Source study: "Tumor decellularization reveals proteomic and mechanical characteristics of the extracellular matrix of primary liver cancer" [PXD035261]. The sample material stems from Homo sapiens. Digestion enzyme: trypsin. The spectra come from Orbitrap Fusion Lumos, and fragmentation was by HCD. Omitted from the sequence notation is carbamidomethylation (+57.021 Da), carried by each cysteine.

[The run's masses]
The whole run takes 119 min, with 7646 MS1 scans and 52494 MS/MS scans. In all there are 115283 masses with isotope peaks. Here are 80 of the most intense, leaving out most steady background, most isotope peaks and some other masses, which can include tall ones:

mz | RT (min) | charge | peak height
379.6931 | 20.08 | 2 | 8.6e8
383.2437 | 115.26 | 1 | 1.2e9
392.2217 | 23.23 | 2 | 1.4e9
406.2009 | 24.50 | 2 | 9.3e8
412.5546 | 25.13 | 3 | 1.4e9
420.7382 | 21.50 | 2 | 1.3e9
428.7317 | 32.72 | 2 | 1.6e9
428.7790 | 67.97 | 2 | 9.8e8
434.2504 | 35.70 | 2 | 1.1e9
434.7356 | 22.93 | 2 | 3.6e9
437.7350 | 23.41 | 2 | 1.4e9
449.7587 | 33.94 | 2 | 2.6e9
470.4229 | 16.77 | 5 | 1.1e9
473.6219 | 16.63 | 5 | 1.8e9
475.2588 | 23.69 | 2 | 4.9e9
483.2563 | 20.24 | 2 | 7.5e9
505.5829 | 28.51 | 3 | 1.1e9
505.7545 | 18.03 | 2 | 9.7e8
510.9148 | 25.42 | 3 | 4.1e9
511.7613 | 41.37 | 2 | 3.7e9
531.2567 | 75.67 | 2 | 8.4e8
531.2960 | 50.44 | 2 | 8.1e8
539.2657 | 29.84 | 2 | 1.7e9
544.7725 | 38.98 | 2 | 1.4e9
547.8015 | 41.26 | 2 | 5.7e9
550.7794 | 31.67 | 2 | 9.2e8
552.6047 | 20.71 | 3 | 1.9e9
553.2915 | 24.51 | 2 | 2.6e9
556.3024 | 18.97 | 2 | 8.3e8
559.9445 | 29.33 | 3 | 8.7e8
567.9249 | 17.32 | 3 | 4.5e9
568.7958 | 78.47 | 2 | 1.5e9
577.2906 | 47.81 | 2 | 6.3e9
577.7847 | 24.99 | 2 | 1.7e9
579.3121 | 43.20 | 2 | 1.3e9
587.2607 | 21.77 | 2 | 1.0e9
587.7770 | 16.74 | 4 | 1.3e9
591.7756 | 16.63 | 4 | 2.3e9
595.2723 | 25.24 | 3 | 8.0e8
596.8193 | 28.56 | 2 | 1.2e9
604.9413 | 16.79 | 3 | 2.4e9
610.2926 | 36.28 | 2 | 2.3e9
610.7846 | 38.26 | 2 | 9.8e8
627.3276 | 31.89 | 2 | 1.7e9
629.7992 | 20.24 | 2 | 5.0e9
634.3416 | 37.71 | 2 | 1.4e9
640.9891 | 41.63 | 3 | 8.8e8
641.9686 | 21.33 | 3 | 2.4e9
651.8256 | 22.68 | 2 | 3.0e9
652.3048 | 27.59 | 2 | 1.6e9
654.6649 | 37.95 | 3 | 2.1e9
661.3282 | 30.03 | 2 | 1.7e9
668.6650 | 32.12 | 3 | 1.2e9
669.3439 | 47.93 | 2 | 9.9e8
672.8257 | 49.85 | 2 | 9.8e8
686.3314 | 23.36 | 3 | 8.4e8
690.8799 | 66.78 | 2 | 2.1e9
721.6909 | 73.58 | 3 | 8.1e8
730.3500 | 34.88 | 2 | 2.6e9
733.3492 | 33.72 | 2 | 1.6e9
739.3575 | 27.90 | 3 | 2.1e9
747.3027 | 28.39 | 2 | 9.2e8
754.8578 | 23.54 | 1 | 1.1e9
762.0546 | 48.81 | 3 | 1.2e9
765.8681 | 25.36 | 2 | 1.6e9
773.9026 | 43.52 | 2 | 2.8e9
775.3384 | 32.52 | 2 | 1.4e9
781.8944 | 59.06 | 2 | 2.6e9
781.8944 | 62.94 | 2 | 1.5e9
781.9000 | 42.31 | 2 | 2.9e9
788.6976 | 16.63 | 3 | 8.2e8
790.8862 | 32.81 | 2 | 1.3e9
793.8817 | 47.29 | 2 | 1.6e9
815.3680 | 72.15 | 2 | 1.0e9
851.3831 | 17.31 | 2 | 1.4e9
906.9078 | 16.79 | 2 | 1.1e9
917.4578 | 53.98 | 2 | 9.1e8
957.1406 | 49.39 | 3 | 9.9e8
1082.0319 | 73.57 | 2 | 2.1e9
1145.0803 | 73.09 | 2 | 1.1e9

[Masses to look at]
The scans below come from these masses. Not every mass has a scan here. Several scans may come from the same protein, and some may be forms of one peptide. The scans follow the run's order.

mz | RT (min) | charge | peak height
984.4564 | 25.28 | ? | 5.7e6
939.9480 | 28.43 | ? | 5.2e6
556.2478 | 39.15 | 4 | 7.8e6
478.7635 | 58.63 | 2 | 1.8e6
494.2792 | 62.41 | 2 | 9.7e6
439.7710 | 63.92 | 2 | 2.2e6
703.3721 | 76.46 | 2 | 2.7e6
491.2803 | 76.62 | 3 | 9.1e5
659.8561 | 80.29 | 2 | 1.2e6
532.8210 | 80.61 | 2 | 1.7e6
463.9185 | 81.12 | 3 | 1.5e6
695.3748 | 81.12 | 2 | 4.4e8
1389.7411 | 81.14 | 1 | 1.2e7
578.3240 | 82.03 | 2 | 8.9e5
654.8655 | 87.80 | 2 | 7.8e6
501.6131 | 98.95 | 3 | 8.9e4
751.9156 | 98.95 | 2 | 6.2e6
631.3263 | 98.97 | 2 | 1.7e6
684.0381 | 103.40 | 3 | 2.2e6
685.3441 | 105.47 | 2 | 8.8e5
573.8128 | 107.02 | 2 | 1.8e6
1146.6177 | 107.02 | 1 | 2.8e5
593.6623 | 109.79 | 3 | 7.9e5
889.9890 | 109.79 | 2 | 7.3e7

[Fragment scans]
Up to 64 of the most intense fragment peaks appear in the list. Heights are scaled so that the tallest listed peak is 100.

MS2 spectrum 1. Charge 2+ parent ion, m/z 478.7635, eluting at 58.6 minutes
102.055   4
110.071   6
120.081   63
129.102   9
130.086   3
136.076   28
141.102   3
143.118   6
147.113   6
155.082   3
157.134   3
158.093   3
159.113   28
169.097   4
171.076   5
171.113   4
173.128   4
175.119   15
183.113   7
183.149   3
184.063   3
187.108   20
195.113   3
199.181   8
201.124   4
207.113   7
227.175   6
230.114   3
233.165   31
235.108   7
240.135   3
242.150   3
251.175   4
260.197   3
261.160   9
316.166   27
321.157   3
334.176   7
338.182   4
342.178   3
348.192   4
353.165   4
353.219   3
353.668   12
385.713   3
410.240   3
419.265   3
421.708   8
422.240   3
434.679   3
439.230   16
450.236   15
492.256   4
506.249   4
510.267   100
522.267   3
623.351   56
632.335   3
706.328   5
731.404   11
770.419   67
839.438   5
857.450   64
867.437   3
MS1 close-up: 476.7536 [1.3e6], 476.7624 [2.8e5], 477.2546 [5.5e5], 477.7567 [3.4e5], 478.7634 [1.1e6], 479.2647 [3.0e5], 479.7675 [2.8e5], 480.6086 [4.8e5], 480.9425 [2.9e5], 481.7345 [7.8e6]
Annotation: y_4 510.267, y_6 770.419, y_7 857.450, Imm-F 120.081, y_5 623.351, FI-CO internal 233.165, a_2 159.113, Imm-Y 136.076, b_3-H2O 316.166, b_2 187.108, y_3 439.230, y_1 175.119, FI internal 261.160, SF-CO internal 207.113, SF internal 235.108, b_3 334.176, y_7-H2O 839.438, y_4-H2O 492.256, y_2 338.182, b_2-H2O 169.097, SFI internal 348.192, y_2-NH3 321.157, y_6++ 385.713, y_1-NH3 158.093
Potential peptides:
1. VSFIATYR [confident, 99%]
Protein: Interleukin-27 subunit beta (EBI3, Q14213)

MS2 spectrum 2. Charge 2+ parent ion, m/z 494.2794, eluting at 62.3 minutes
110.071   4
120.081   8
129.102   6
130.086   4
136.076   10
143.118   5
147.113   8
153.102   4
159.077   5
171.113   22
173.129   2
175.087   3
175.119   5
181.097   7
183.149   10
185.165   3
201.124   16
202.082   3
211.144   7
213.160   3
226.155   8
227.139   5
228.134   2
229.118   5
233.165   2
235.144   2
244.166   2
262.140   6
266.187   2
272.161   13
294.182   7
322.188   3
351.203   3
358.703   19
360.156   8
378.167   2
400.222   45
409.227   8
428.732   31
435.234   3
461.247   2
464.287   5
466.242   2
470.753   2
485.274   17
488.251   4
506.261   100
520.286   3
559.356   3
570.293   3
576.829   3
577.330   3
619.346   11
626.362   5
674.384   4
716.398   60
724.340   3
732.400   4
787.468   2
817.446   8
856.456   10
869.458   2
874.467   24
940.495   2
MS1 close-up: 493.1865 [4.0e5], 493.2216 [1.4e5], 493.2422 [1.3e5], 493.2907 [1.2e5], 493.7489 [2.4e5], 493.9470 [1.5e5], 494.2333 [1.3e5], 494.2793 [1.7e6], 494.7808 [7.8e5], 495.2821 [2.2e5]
Annotation: y_4 506.261, y_6 716.398, y_7-H2O++ 400.222, y_8-H2O++ 428.732, y_8 874.467, b_2 171.113, y_6++ 358.703, prec-H2O++ 485.274, b_3 272.161, y_5 619.346, y_8-H2O 856.456, PI-CO internal 183.149, Imm-F 120.081, y_7++ 409.227, y_7 817.446, y_1 147.113, PFD internal 360.156, PI internal 211.144, y_2 262.140, y_1-H2O 129.102, GT internal 159.077, b_5-H2O 464.287, a_2 143.118, y_4-H2O 488.251, b_2-H2O 153.102, y_1-NH3 130.086, PIPFD internal 570.293, b_4-H2O 351.203, a_3 244.166
Potential peptides:
1. IGTPIPFDK [confident, 99%]
Protein: Collagen alpha-1(X) chain (COL10A1, Q03692)

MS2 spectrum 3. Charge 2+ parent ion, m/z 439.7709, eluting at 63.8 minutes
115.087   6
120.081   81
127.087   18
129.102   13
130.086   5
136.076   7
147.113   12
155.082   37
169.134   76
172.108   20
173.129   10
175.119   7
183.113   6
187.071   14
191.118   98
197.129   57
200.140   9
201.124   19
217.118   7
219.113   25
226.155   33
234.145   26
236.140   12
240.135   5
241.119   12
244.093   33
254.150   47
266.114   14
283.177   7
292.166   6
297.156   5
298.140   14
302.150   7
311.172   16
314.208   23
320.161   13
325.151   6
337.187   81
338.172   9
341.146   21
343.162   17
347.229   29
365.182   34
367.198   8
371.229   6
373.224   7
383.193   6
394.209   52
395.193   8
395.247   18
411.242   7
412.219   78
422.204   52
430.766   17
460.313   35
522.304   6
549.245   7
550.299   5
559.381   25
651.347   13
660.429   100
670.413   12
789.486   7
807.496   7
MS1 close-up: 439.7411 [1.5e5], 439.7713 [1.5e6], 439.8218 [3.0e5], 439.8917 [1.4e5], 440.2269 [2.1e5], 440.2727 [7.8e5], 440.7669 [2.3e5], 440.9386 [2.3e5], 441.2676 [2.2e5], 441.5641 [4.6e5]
Annotation: y_6 660.429, a_2 191.118, Imm-F 120.081, y_4 460.313, y_3 347.229, y_2 234.145, y_5 559.381, b_2 219.113, TVI internal 314.208, y_7-H2O++ 395.247, prec-H2O++ 430.766, b_3 320.161, y_1-H2O 129.102, y_1 147.113, y_2-NH3 217.118, y_7-H2O 789.486, y_7 807.496, b_3-H2O 302.150, a_3 292.166, y_1-NH3 130.086
Potential peptides:
1. AFTVILSK [confident, 99%]
Protein: Collagen alpha-1(X) chain (COL10A1, Q03692)

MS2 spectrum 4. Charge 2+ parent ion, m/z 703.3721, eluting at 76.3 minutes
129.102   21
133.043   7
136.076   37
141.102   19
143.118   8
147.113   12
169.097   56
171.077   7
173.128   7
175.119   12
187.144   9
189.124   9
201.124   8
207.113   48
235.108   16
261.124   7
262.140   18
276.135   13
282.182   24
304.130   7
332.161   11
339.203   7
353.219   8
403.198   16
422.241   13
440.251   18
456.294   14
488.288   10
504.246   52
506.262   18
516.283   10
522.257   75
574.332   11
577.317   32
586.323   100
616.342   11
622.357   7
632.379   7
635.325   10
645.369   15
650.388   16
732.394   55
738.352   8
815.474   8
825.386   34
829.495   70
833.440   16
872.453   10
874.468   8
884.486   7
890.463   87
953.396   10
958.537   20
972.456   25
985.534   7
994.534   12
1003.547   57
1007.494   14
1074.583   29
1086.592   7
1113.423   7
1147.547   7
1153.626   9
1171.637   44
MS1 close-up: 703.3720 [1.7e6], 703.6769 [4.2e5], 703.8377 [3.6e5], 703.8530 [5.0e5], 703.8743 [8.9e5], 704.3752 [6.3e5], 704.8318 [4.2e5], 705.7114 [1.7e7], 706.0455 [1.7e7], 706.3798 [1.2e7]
Annotation: y_11++ 586.323, y_8 890.463, y_4 522.257, y_9 1003.547, PA internal 169.097, y_6 732.394, y_4-H2O 504.246, a_2 207.113, y_11 1171.637, Imm-Y 136.076, y_11-H2O++ 577.317, y_10 1074.583, PAI internal 282.182, y_1-H2O 129.102, PA-CO internal 141.102, y_2 262.140, PAIGT internal 440.251, b_4 403.198, y_7 833.440, b_2 235.108, y_1 147.113, b_3 332.161, y_8-H2O 872.453, a_5 488.288, b_5 516.283, y_11-H2O 1153.626, y_9-H2O 985.534, PAIG internal 339.203, b_9 884.486, YP internal 261.124
Potential peptides:
1. AYPAIGTPIP[Oxidation]FDK [leaning, 70%]
Protein: Collagen alpha-1(X) chain (COL10A1, Q03692), if the peptide is right

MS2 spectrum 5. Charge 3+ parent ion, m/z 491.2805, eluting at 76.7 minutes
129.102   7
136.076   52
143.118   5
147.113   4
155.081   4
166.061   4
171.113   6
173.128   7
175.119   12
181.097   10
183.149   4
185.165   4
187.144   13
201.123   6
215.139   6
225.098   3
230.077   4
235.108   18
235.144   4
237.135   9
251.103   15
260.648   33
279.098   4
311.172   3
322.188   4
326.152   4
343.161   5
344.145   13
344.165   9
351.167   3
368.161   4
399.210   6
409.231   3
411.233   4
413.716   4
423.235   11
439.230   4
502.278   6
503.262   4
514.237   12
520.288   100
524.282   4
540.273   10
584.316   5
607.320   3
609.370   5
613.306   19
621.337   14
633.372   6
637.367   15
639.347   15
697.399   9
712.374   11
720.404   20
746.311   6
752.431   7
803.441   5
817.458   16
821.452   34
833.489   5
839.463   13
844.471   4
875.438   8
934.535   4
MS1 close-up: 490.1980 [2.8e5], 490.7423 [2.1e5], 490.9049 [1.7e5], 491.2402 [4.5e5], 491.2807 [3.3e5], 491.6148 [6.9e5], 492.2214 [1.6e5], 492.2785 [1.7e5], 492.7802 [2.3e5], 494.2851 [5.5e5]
Annotation: y_4 520.288, b_8-H2O 821.452, y_4++ 260.648, y_6 720.404, b_6 639.347, b_6-H2O 621.337, a_2 187.144, b_8 839.463, y_1 175.119, y_3 423.235, b_5 540.273, IS-CO internal 173.128, b_7 752.431, b_2 215.139, y_5 633.372, y_4-H2O 502.278, IS internal 201.123, y_7 833.489, b_9-H2O 934.535, b_4 439.230, y_2 322.188, y_4-NH3 503.262, b_8-H2O++ 411.233, SH internal 225.098, b_6-H2O++ 311.172
Potential peptides:
1. TISHTVISLPTFR [confident, 99%]
Protein: Fibulin-1 (FBLN1, P23142)

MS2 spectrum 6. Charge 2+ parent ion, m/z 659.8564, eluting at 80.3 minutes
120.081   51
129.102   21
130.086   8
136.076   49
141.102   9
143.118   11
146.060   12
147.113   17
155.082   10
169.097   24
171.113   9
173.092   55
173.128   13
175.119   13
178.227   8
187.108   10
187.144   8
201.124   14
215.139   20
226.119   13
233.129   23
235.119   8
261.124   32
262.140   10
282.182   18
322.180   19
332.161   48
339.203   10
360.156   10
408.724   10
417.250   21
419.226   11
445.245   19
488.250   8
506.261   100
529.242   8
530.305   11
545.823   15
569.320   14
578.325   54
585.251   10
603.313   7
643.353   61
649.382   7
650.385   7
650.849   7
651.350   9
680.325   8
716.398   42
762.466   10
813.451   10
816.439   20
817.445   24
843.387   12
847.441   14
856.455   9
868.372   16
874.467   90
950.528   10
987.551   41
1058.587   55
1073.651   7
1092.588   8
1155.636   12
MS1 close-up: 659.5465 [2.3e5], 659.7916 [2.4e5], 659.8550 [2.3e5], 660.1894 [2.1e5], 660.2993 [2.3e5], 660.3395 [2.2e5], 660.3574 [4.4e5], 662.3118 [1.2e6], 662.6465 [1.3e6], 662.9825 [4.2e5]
Against scan 2, the neutral mass is about 331.15 Da heavier. Shared peaks include that scan's y_1, y_2, y_4, y_6, y_7 and y_8. Moved by the same mass: scan 2's b_3 to 603.313 (b_6 here).
Annotation: y_4 506.261, y_8 874.467, y_10 1058.587, y_11++ 578.325, Imm-F 120.081, Imm-Y 136.076, b_3 332.161, y_6 716.398, y_9 987.551, b_2 261.124, y_7 817.445, PA internal 169.097, a_2 233.129, y_1-H2O 129.102, a_4 417.250, b_4 445.245, PAI internal 282.182, y_1 147.113, y_11-H2O++ 569.320, y_11 1155.636, IG-CO internal 143.118, PFD internal 360.156, y_2 262.140, PAIG internal 339.203, b_8 813.451, PA-CO internal 141.102, y_8-H2O 856.455, prec-H2O++ 13C 651.350, IG internal 171.113, y_4-H2O 488.250, y_1-NH3 130.086, b_6 603.313, prec-H2O++ 650.849
Potential peptides:
1. YPAIGTPIPFDK [confident, 99%]
Protein: Collagen alpha-1(X) chain (COL10A1, Q03692)

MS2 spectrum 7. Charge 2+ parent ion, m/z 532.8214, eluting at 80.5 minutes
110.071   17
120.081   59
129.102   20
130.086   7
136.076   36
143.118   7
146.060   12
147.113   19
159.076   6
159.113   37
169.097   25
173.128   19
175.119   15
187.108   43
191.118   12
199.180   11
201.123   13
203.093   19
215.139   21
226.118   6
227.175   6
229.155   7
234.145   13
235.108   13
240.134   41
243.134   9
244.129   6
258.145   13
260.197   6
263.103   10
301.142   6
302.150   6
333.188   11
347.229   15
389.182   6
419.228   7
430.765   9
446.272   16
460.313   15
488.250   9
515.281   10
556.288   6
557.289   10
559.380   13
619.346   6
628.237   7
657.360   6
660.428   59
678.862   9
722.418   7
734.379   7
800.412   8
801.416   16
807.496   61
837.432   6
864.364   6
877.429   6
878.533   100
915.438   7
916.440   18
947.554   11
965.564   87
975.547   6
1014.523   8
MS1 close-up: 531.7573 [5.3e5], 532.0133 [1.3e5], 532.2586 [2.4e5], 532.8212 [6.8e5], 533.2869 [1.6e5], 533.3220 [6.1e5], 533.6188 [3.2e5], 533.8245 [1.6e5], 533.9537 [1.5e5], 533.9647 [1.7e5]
Compared with scan 3, the neutral mass is about 186.10 Da heavier. Recurring here: scan 3's y_1, y_2, y_3, y_4, y_5, y_6 and y_7.
Annotation: y_8 878.533, y_9 965.564, y_7 807.496, y_6 660.428, Imm-F 120.081, b_2 187.108, b_3-H2O 240.134, a_2 159.113, b_2-H2O 169.097, y_1-H2O 129.102, TV-CO internal 173.128, y_1 147.113, y_4 460.313, y_3 347.229, y_5 559.380, TV internal 201.123, y_2 234.145, b_3 258.145, IL-CO internal 199.180, y_9-H2O 947.554, y_8-H2O++ 430.765, b_5-H2O 488.250, AFTV internal 419.228, y_1-NH3 130.086, IL internal 227.175, SA internal 159.076
Potential peptides:
1. VSAFTVILSK [confident, 99%]
Protein: Collagen alpha-1(X) chain (COL10A1, Q03692)

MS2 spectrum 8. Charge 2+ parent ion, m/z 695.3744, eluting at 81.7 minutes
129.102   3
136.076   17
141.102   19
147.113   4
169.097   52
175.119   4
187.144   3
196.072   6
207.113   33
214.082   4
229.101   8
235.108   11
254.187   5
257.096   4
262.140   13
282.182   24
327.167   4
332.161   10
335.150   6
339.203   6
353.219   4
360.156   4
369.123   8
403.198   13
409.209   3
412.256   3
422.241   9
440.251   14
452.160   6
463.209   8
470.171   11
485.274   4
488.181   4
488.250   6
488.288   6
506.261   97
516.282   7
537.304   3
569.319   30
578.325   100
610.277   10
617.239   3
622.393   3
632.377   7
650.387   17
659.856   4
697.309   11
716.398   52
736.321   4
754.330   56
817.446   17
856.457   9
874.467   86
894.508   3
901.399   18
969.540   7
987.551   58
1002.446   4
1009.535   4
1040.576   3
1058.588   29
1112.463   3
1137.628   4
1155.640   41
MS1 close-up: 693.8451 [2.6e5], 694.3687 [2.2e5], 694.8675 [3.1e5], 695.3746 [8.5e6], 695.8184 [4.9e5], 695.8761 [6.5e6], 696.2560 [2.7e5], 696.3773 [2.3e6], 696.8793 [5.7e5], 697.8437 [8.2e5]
Compared with scan 6, this peptide measures about 71.04 Da heavier. Recurring here: scan 6's y_4, y_6, y_7, y_8, y_9, y_10, y_11 and y_11++. Shifted by that mass: that scan's b_2 to 332.161 (b_3 here), b_3 to 403.198 (b_4 here), b_4 to 516.282 (b_5 here).
Annotation: y_11++ 578.325, y_4 506.261, y_8 874.467, y_9 987.551, PA internal 169.097, y_6 716.398, y_11 1155.640, a_2 207.113, y_11-H2O++ 569.319, y_10 1058.588, PAI internal 282.182, PA-CO internal 141.102, y_7 817.446, Imm-Y 136.076, PAIGT internal 440.251, y_2 262.140, b_4 403.198, b_2 235.108, b_3 332.161, y_8-H2O 856.457, b_5 516.282, y_9-H2O 969.540, PAIG internal 339.203, a_5 488.288, y_4-H2O 488.250, y_1 147.113, y_9-H2O++ 485.274, y_12++ 659.856, PFD internal 360.156, y_11-H2O 1137.628, y_1-H2O 129.102, y_3 409.209, y_10-H2O 1040.576, PAIGTP internal 537.304
Potential peptides:
1. AYPAIGTPIPFDK [confident, 99%]
Protein: Collagen alpha-1(X) chain (COL10A1, Q03692)

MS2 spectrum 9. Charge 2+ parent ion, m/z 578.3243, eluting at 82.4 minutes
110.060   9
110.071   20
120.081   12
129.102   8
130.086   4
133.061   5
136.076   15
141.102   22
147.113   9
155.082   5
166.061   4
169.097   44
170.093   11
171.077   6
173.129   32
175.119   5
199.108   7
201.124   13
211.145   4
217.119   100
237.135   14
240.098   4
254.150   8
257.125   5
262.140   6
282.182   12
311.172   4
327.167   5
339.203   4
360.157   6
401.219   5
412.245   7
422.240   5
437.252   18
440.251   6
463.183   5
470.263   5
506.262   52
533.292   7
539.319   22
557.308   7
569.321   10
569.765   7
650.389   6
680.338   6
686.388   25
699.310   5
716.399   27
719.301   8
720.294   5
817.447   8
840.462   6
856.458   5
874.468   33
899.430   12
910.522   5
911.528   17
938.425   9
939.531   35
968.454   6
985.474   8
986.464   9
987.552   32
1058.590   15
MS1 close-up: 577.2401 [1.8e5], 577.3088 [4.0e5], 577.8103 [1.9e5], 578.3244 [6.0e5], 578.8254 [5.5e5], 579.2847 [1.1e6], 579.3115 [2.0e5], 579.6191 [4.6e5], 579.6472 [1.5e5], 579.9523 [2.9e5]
Against scan 6, this peptide measures about 163.06 Da lighter. Shared peaks include scan 6's y_1, y_2, y_4, y_6, y_7, y_8, y_9 and y_10. Shifted by that mass: scan 6's b_3 to 169.097 (b_2 here), b_4 to 282.182 (b_3 here), b_6 to 440.251 (b_5 here), b_8 to 650.389 (b_7 here).
Annotation: y_4 506.262, b_2 169.097, y_8 874.468, y_9 987.552, y_6 716.399, a_2 141.102, y_10 1058.590, Imm-F 120.081, b_3 282.182, prec-H2O++ 569.321, y_1 147.113, y_1-H2O 129.102, y_7 817.447, b_5 440.251, y_2 262.140, b_7 650.389, PFD internal 360.157, b_5-H2O 422.240, y_8-H2O 856.458, y_1-NH3 130.086, b_4 339.203
Potential peptides:
1. PAIGTPIPFDK [confident, 99%]
Protein: Collagen alpha-1(X) chain (COL10A1, Q03692)

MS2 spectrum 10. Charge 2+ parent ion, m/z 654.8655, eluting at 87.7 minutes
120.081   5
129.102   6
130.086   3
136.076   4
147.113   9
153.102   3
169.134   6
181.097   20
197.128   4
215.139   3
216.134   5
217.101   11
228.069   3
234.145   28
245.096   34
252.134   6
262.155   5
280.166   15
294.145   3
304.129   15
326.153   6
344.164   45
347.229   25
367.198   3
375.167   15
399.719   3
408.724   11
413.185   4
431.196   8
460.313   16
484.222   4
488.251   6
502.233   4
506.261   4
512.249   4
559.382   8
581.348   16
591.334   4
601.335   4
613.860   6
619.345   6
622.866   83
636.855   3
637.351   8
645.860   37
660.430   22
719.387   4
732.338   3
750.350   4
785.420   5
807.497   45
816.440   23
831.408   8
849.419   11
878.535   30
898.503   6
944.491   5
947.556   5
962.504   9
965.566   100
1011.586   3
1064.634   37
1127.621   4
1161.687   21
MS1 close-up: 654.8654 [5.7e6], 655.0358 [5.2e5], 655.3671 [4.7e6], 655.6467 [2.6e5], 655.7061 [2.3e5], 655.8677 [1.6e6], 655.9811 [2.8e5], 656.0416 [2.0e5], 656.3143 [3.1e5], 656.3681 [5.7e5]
Against scan 7, this peptide measures about 244.09 Da heavier. The peaks in common include scan 7's y_2, y_3, y_4, y_5, y_6, y_7, y_8 and y_9. Shifted by that mass: that scan's b_2 to 431.196 (b_4 here), b_3 to 502.233 (b_5 here).
Annotation: y_9 965.566, prec-CH4SO++ 622.866, y_7 807.497, b_3 344.164, prec-H2O++ 645.860, y_10 1064.634, b_2 245.096, y_8 878.535, y_2 234.145, y_3 347.229, y_6 660.430, y_11 1161.687, b_2-CH4SO 181.097, y_4 460.313, y_11++ 581.348, b_3-CH4SO 280.166, a_2 217.101, b_8 849.419, y_1 147.113, b_9 962.504, b_4 431.196, b_8-H2O 831.408, y_5 559.382, y_1-H2O 129.102, b_3-H2O 326.153, b_9-CH4SO 898.503, PV-CO internal 169.134, b_9-H2O 944.491, y_2-H2O 216.134, Imm-F 120.081, b_8-CH4SO 785.420, y_9-H2O 947.556, b_5-H2O 484.222, b_7 750.350, b_5 502.233, b_4-H2O 413.185, PV internal 197.128, b_10-CH4SO 1011.586, y_1-NH3 130.086, b_7-H2O 732.338, b_4-CH4SO 367.198
Potential peptides:
1. M[Oxidation]PVSAFTVILSK [confident, 99%]
Protein: Collagen alpha-1(X) chain (COL10A1, Q03692)

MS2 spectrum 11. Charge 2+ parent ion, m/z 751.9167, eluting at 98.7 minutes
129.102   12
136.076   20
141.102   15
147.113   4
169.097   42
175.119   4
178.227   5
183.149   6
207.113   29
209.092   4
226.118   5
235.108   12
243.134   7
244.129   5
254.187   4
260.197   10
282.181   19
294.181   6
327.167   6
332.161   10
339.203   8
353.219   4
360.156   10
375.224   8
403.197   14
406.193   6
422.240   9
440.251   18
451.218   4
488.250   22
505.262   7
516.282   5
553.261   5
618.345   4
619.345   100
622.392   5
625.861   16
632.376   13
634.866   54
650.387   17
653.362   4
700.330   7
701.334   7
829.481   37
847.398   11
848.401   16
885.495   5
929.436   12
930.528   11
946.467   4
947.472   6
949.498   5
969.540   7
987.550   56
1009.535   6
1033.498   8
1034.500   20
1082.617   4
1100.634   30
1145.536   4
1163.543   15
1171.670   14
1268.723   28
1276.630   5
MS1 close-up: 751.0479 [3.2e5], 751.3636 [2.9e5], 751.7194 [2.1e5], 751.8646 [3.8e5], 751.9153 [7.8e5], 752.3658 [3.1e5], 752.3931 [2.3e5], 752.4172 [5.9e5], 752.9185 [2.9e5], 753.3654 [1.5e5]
Against scan 8, this peptide measures about 113.08 Da heavier. The peaks in common include scan 8's b_2, b_3, b_4 and b_5. Shifted by that mass: scan 8's y_1 to 260.197 (y_2 here), y_2 to 375.224 (y_3 here), y_4 to 619.345 (y_5 here), y_6 to 829.481 (y_7 here), y_7 to 930.528 (y_8 here).
Annotation: y_5 619.345, y_9 987.550, y_12++ 634.866, PA internal 169.097, y_7 829.481, y_10 1100.634, a_2 207.113, y_12 1268.723, PFDK internal 488.250, Imm-Y 136.076, PAI internal 282.181, PAIGT internal 440.251, y_12-H2O++ 625.861, PA-CO internal 141.102, b_4 403.197, y_11 1171.670, b_2 235.108, y_8 930.528, b_3 332.161, y_2 260.197, PFD internal 360.156, PAIG internal 339.203, y_3 375.224, y_9-H2O 969.540, y_4-NH3 505.262, DK internal 244.129, b_5 516.282, y_10-H2O 1082.617
Potential peptides:
1. AYPAIGTPIPFDKI [confident, 99%]
Protein: Collagen alpha-1(X) chain (COL10A1, Q03692)

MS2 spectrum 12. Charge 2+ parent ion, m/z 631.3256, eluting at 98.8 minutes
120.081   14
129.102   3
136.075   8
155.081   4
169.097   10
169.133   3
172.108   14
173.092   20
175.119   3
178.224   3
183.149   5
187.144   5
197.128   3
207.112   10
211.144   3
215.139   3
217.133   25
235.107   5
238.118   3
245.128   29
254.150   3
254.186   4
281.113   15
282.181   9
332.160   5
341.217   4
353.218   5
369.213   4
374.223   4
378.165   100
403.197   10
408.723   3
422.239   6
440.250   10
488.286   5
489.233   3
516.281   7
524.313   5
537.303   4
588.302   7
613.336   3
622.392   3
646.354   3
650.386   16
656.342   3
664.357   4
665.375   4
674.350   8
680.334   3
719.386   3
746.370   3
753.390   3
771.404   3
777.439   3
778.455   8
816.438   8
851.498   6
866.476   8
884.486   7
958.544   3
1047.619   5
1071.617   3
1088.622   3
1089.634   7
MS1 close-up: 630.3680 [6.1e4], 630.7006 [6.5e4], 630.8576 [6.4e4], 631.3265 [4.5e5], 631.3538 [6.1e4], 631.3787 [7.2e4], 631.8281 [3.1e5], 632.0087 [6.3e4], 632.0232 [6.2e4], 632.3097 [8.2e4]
Compared with scan 8, this peptide measures about 128.10 Da lighter. Shared peaks include scan 8's b_2, b_3, b_4 and b_5. Moved by the same mass: scan 8's y_3 to 281.113 (y_2 here), y_4 to 378.165 (y_3 here), y_6 to 588.302 (y_5 here), y_8 to 746.370 (y_7 here).
Annotation: y_3 378.165, PF internal 245.128, PF-CO internal 217.133, y_2 281.113, Imm-F 120.081, PAIGT internal 440.250, b_4 403.197, a_2 207.112, PA internal 169.097, PAI internal 282.181, b_7 674.350, Imm-Y 136.075, b_9-H2O 866.476, b_5 516.281, b_9 884.486, y_5 588.302, b_2 235.107, a_5 488.286, PI-CO internal 183.149, b_3 332.160, IGTP internal 369.213, PAIGTP internal 537.303, b_8-H2O 753.390, b_8 771.404, PI internal 211.144, y_7 746.370, b_7-H2O 656.342, a_7 646.354
Potential peptides:
1. AYPAIGTPIPFD [confident, 99%]
Protein: Collagen alpha-1(X) chain (COL10A1, Q03692)

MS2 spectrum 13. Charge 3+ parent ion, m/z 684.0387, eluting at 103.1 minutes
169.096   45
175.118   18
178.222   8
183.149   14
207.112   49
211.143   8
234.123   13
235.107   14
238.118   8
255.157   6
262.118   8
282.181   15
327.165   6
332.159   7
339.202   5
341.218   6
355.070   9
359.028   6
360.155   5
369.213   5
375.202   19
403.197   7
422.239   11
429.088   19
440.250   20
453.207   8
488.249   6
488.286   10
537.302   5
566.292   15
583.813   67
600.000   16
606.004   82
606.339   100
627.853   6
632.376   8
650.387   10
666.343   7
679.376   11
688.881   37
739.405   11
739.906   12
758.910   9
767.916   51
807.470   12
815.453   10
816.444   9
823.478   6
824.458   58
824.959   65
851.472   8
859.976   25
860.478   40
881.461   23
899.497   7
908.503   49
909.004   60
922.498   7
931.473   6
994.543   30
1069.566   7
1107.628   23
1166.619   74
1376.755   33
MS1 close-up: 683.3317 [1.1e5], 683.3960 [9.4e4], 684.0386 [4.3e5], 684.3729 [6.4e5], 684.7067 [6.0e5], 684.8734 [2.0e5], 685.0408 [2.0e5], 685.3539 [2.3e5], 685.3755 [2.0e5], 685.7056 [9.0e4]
Against scan 11, the neutral mass is about 547.28 Da heavier. Shared peaks include scan 11's b_2, b_3 and b_4. Moved by the same mass, divided by the ion's charge: that scan's y_2 to 807.470 (y_6 here), y_3 to 922.498 (y_7 here), y_5 to 1166.619 (y_9 here), y_7 to 1376.755 (y_11 here), y_12++ to 908.503 (y_16++ here).
Annotation: y_16+++ 13C 606.339, y_16+++ 606.004, y_9 1166.619, y_9++ 583.813, y_14++ 13C 824.959, y_16++ 13C 909.004, y_14++ 824.458, y_13++ 767.916, a_2 207.112, y_16++ 908.503, PA internal 169.096, y_15++ 13C 860.478, y_11++ 688.881, y_11 1376.755, y_15++ 859.976, PAIGT internal 440.250, a_4 375.202, y_1 175.118, y_4 566.292, PAI internal 282.181, PI-CO internal 183.149, b_2 235.107, y_6 807.470, y_12++ 13C 739.906, y_12++ 739.405, y_5 679.376, y_14-H2O++ 815.453, y_13-H2O++ 758.910, PI internal 211.143, y_3 453.207, y_8 1069.566, y_7 922.498, y_16-H2O++ 899.497, b_3 332.159, b_4 403.197, PFDK internal 488.249, PFD internal 360.155, PAIG internal 339.202, PAIGTP internal 537.302, IGTP internal 369.213
Potential peptides:
1. AYPAIGTPIPFDKILYN[Deamidated]R [confident, 98%]
Protein: Collagen alpha-1(X) chain (COL10A1, Q03692)

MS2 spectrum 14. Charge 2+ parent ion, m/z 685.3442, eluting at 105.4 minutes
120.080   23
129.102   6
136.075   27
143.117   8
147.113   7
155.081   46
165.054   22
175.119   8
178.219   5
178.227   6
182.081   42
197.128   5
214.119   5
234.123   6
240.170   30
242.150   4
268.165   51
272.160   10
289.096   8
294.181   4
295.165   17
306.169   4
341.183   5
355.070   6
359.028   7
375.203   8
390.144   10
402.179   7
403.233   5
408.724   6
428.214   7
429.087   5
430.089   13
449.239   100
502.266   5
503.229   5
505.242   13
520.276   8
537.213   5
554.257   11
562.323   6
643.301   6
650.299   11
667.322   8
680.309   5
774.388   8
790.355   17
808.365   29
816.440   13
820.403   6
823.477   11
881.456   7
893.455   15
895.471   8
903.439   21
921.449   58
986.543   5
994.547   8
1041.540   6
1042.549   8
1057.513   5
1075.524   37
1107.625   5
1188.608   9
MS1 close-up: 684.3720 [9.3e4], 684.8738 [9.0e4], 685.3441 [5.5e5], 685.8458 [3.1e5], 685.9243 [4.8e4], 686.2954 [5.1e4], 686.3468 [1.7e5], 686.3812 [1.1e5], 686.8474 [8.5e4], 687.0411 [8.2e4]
Annotation: y_4 449.239, b_8 921.449, IPG internal 268.165, PG internal 155.081, y_1 182.081, b_10 1075.524, b_7 808.365, Imm-Y 136.075, Imm-F 120.080, b_8-H2O 903.439, b_7-H2O 790.355, y_2 295.165, a_8 893.455, TCQ internal 390.144, b_3 272.160, b_11 1188.608, CQ internal 289.096, b_5 520.276, CQI internal 402.179, y_5 562.323, TCQI internal 503.229, b_10-H2O 1057.513, b_6 680.309, b_5-H2O 502.266, FTCQ internal 537.213, QI internal 242.150
Potential peptides:
1. TGIFTCQIPGIY [confident, 99%]
Protein: Collagen alpha-1(X) chain (COL10A1, Q03692)

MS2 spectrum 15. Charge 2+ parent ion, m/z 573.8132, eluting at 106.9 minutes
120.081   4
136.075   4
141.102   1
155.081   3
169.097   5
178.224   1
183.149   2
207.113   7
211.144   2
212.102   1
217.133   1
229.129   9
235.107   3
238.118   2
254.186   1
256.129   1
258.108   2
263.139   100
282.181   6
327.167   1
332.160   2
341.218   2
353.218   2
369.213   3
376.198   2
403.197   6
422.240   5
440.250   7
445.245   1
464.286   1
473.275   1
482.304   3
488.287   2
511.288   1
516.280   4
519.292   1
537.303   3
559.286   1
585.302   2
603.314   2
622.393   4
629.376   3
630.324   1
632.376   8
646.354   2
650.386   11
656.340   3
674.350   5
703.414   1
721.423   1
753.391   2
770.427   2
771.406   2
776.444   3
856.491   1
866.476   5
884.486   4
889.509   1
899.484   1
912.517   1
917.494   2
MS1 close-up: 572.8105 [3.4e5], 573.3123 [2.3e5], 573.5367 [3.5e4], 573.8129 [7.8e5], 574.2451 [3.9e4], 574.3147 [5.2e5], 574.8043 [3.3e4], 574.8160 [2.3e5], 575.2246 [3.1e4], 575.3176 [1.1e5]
Compared with scan 12, this peptide measures about 115.02 Da lighter. Shared peaks include that scan's b_2, b_3, b_4, b_5, b_7, b_8 and b_9. Moved by the same mass: scan 12's y_3 to 263.139 (y_2 here), y_5 to 473.275 (y_4 here).
Annotation: y_2 263.139, PAIGT internal 440.250, a_2 207.113, PAI internal 282.181, b_4 403.197, b_7 674.350, b_9-H2O 866.476, PA internal 169.097, b_5 516.280, Imm-F 120.081, Imm-Y 136.075, b_9 884.486, IGTP internal 369.213, PAIGTP internal 537.303, b_7-H2O 656.340, b_2 235.107, PI-CO internal 183.149, b_3 332.160, a_5 488.287, b_8-H2O 753.391, GTP-H2O internal 238.118, a_7 646.354, b_8 771.406, PI internal 211.144, YPAI internal 445.245, y_9 912.517, a_9 856.491, y_4 473.275, GTP internal 256.129, PA-CO internal 141.102
Potential peptides:
1. AYPAIGTPIPF [confident, 99%]
Protein: Collagen alpha-1(X) chain (COL10A1, Q03692)

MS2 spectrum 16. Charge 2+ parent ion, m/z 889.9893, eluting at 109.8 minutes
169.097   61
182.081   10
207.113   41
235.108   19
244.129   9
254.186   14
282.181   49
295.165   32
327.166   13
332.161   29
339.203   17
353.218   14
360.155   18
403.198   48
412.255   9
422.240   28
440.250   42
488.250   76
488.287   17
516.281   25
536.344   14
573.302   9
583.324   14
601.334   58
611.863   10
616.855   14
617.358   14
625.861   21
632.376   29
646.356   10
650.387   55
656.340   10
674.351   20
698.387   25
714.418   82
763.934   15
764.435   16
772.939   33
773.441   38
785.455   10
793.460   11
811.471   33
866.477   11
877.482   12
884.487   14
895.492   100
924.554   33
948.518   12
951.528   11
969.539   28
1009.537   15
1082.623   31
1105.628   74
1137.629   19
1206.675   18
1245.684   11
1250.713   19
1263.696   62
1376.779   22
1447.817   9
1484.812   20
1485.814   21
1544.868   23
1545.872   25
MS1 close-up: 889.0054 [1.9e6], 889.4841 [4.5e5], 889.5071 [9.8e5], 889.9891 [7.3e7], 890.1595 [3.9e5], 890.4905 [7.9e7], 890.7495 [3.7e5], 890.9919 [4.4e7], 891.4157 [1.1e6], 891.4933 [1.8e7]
Relative to scan 11, the neutral mass is about 276.15 Da heavier. The peaks in common include that scan's b_2, b_3, b_4 and b_5. Shifted by that mass: that scan's y_2 to 536.344 (y_4 here), y_5 to 895.492 (y_7 here), y_7 to 1105.628 (y_9 here), y_8 to 1206.675 (y_10 here), y_9 to 1263.696 (y_11 here).
Annotation: y_7 895.492, PFDKIL internal 714.418, PFDK internal 488.250, y_9 1105.628, y_11 1263.696, PA internal 169.097, PFDKI internal 601.334, PAI internal 282.181, b_4 403.198, PAIGT internal 440.250, a_2 207.113, y_14++ 13C 773.441, y_14++ 772.939, y_2 295.165, b_3 332.161, PIPFDK internal 698.387, y_14 13C 1545.872, b_5 516.281, y_14 1544.868, y_12 1376.779, b_14 13C 1485.814, b_14 1484.812, b_7 674.351, b_2 235.108, y_10 1206.675, PFD internal 360.155, PAIG internal 339.203, a_5 488.287, y_14-H2O++ 13C 764.435, y_14-H2O++ 763.934, y_4 536.344, b_9 884.487, y_7-H2O 877.482, b_9-H2O 866.477, y_11-H2O 1245.684, a_7 646.356, b_7-H2O 656.340, y_1 182.081, y_13 1447.817, DK internal 244.129, b_6 573.302
Potential peptides:
1. AYPAIGTPIPFDKILY [confident, 99%]
Protein: Collagen alpha-1(X) chain (COL10A1, Q03692)

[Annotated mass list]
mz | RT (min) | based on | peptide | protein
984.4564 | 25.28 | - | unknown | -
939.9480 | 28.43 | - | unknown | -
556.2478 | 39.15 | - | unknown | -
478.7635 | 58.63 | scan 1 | VSFIATYR | EBI3
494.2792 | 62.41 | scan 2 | IGTPIPFDK | COL10A1
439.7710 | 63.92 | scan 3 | AFTVILSK | COL10A1
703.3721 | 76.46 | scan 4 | AYPAIGTPIP[Oxidation]FDK (uncertain) | COL10A1, if the peptide is right
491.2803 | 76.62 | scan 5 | TISHTVISLPTFR | FBLN1
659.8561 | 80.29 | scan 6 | YPAIGTPIPFDK | COL10A1
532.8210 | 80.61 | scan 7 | VSAFTVILSK | COL10A1
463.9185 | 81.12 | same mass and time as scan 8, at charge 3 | AYPAIGTPIPFDK | COL10A1
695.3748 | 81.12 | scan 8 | AYPAIGTPIPFDK | COL10A1
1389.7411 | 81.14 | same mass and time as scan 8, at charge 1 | AYPAIGTPIPFDK | COL10A1
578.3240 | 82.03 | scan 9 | PAIGTPIPFDK | COL10A1
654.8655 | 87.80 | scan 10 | M[Oxidation]PVSAFTVILSK | COL10A1
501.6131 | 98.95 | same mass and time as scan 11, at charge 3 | AYPAIGTPIPFDKI | COL10A1
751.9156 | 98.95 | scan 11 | AYPAIGTPIPFDKI | COL10A1
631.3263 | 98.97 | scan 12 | AYPAIGTPIPFD | COL10A1
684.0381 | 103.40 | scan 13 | AYPAIGTPIPFDKILYN[Deamidated]R | COL10A1
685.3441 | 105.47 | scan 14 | TGIFTCQIPGIY | COL10A1
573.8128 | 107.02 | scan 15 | AYPAIGTPIPF | COL10A1
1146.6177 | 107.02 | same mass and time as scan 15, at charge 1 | AYPAIGTPIPF | COL10A1
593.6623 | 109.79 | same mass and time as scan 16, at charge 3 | AYPAIGTPIPFDKILY | COL10A1
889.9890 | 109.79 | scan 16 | AYPAIGTPIPFDKILY | COL10A1

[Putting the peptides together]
- Scans 2, 3, 6, 7, 8, 9, 10, 11, 12, 13, 14, 15 and 16: 13 peptides of Collagen alpha-1(X) chain (COL10A1, Q03692). These scans cover residues 549-578 and 586-597 of its 680 residues. Scan 4 may belong here too.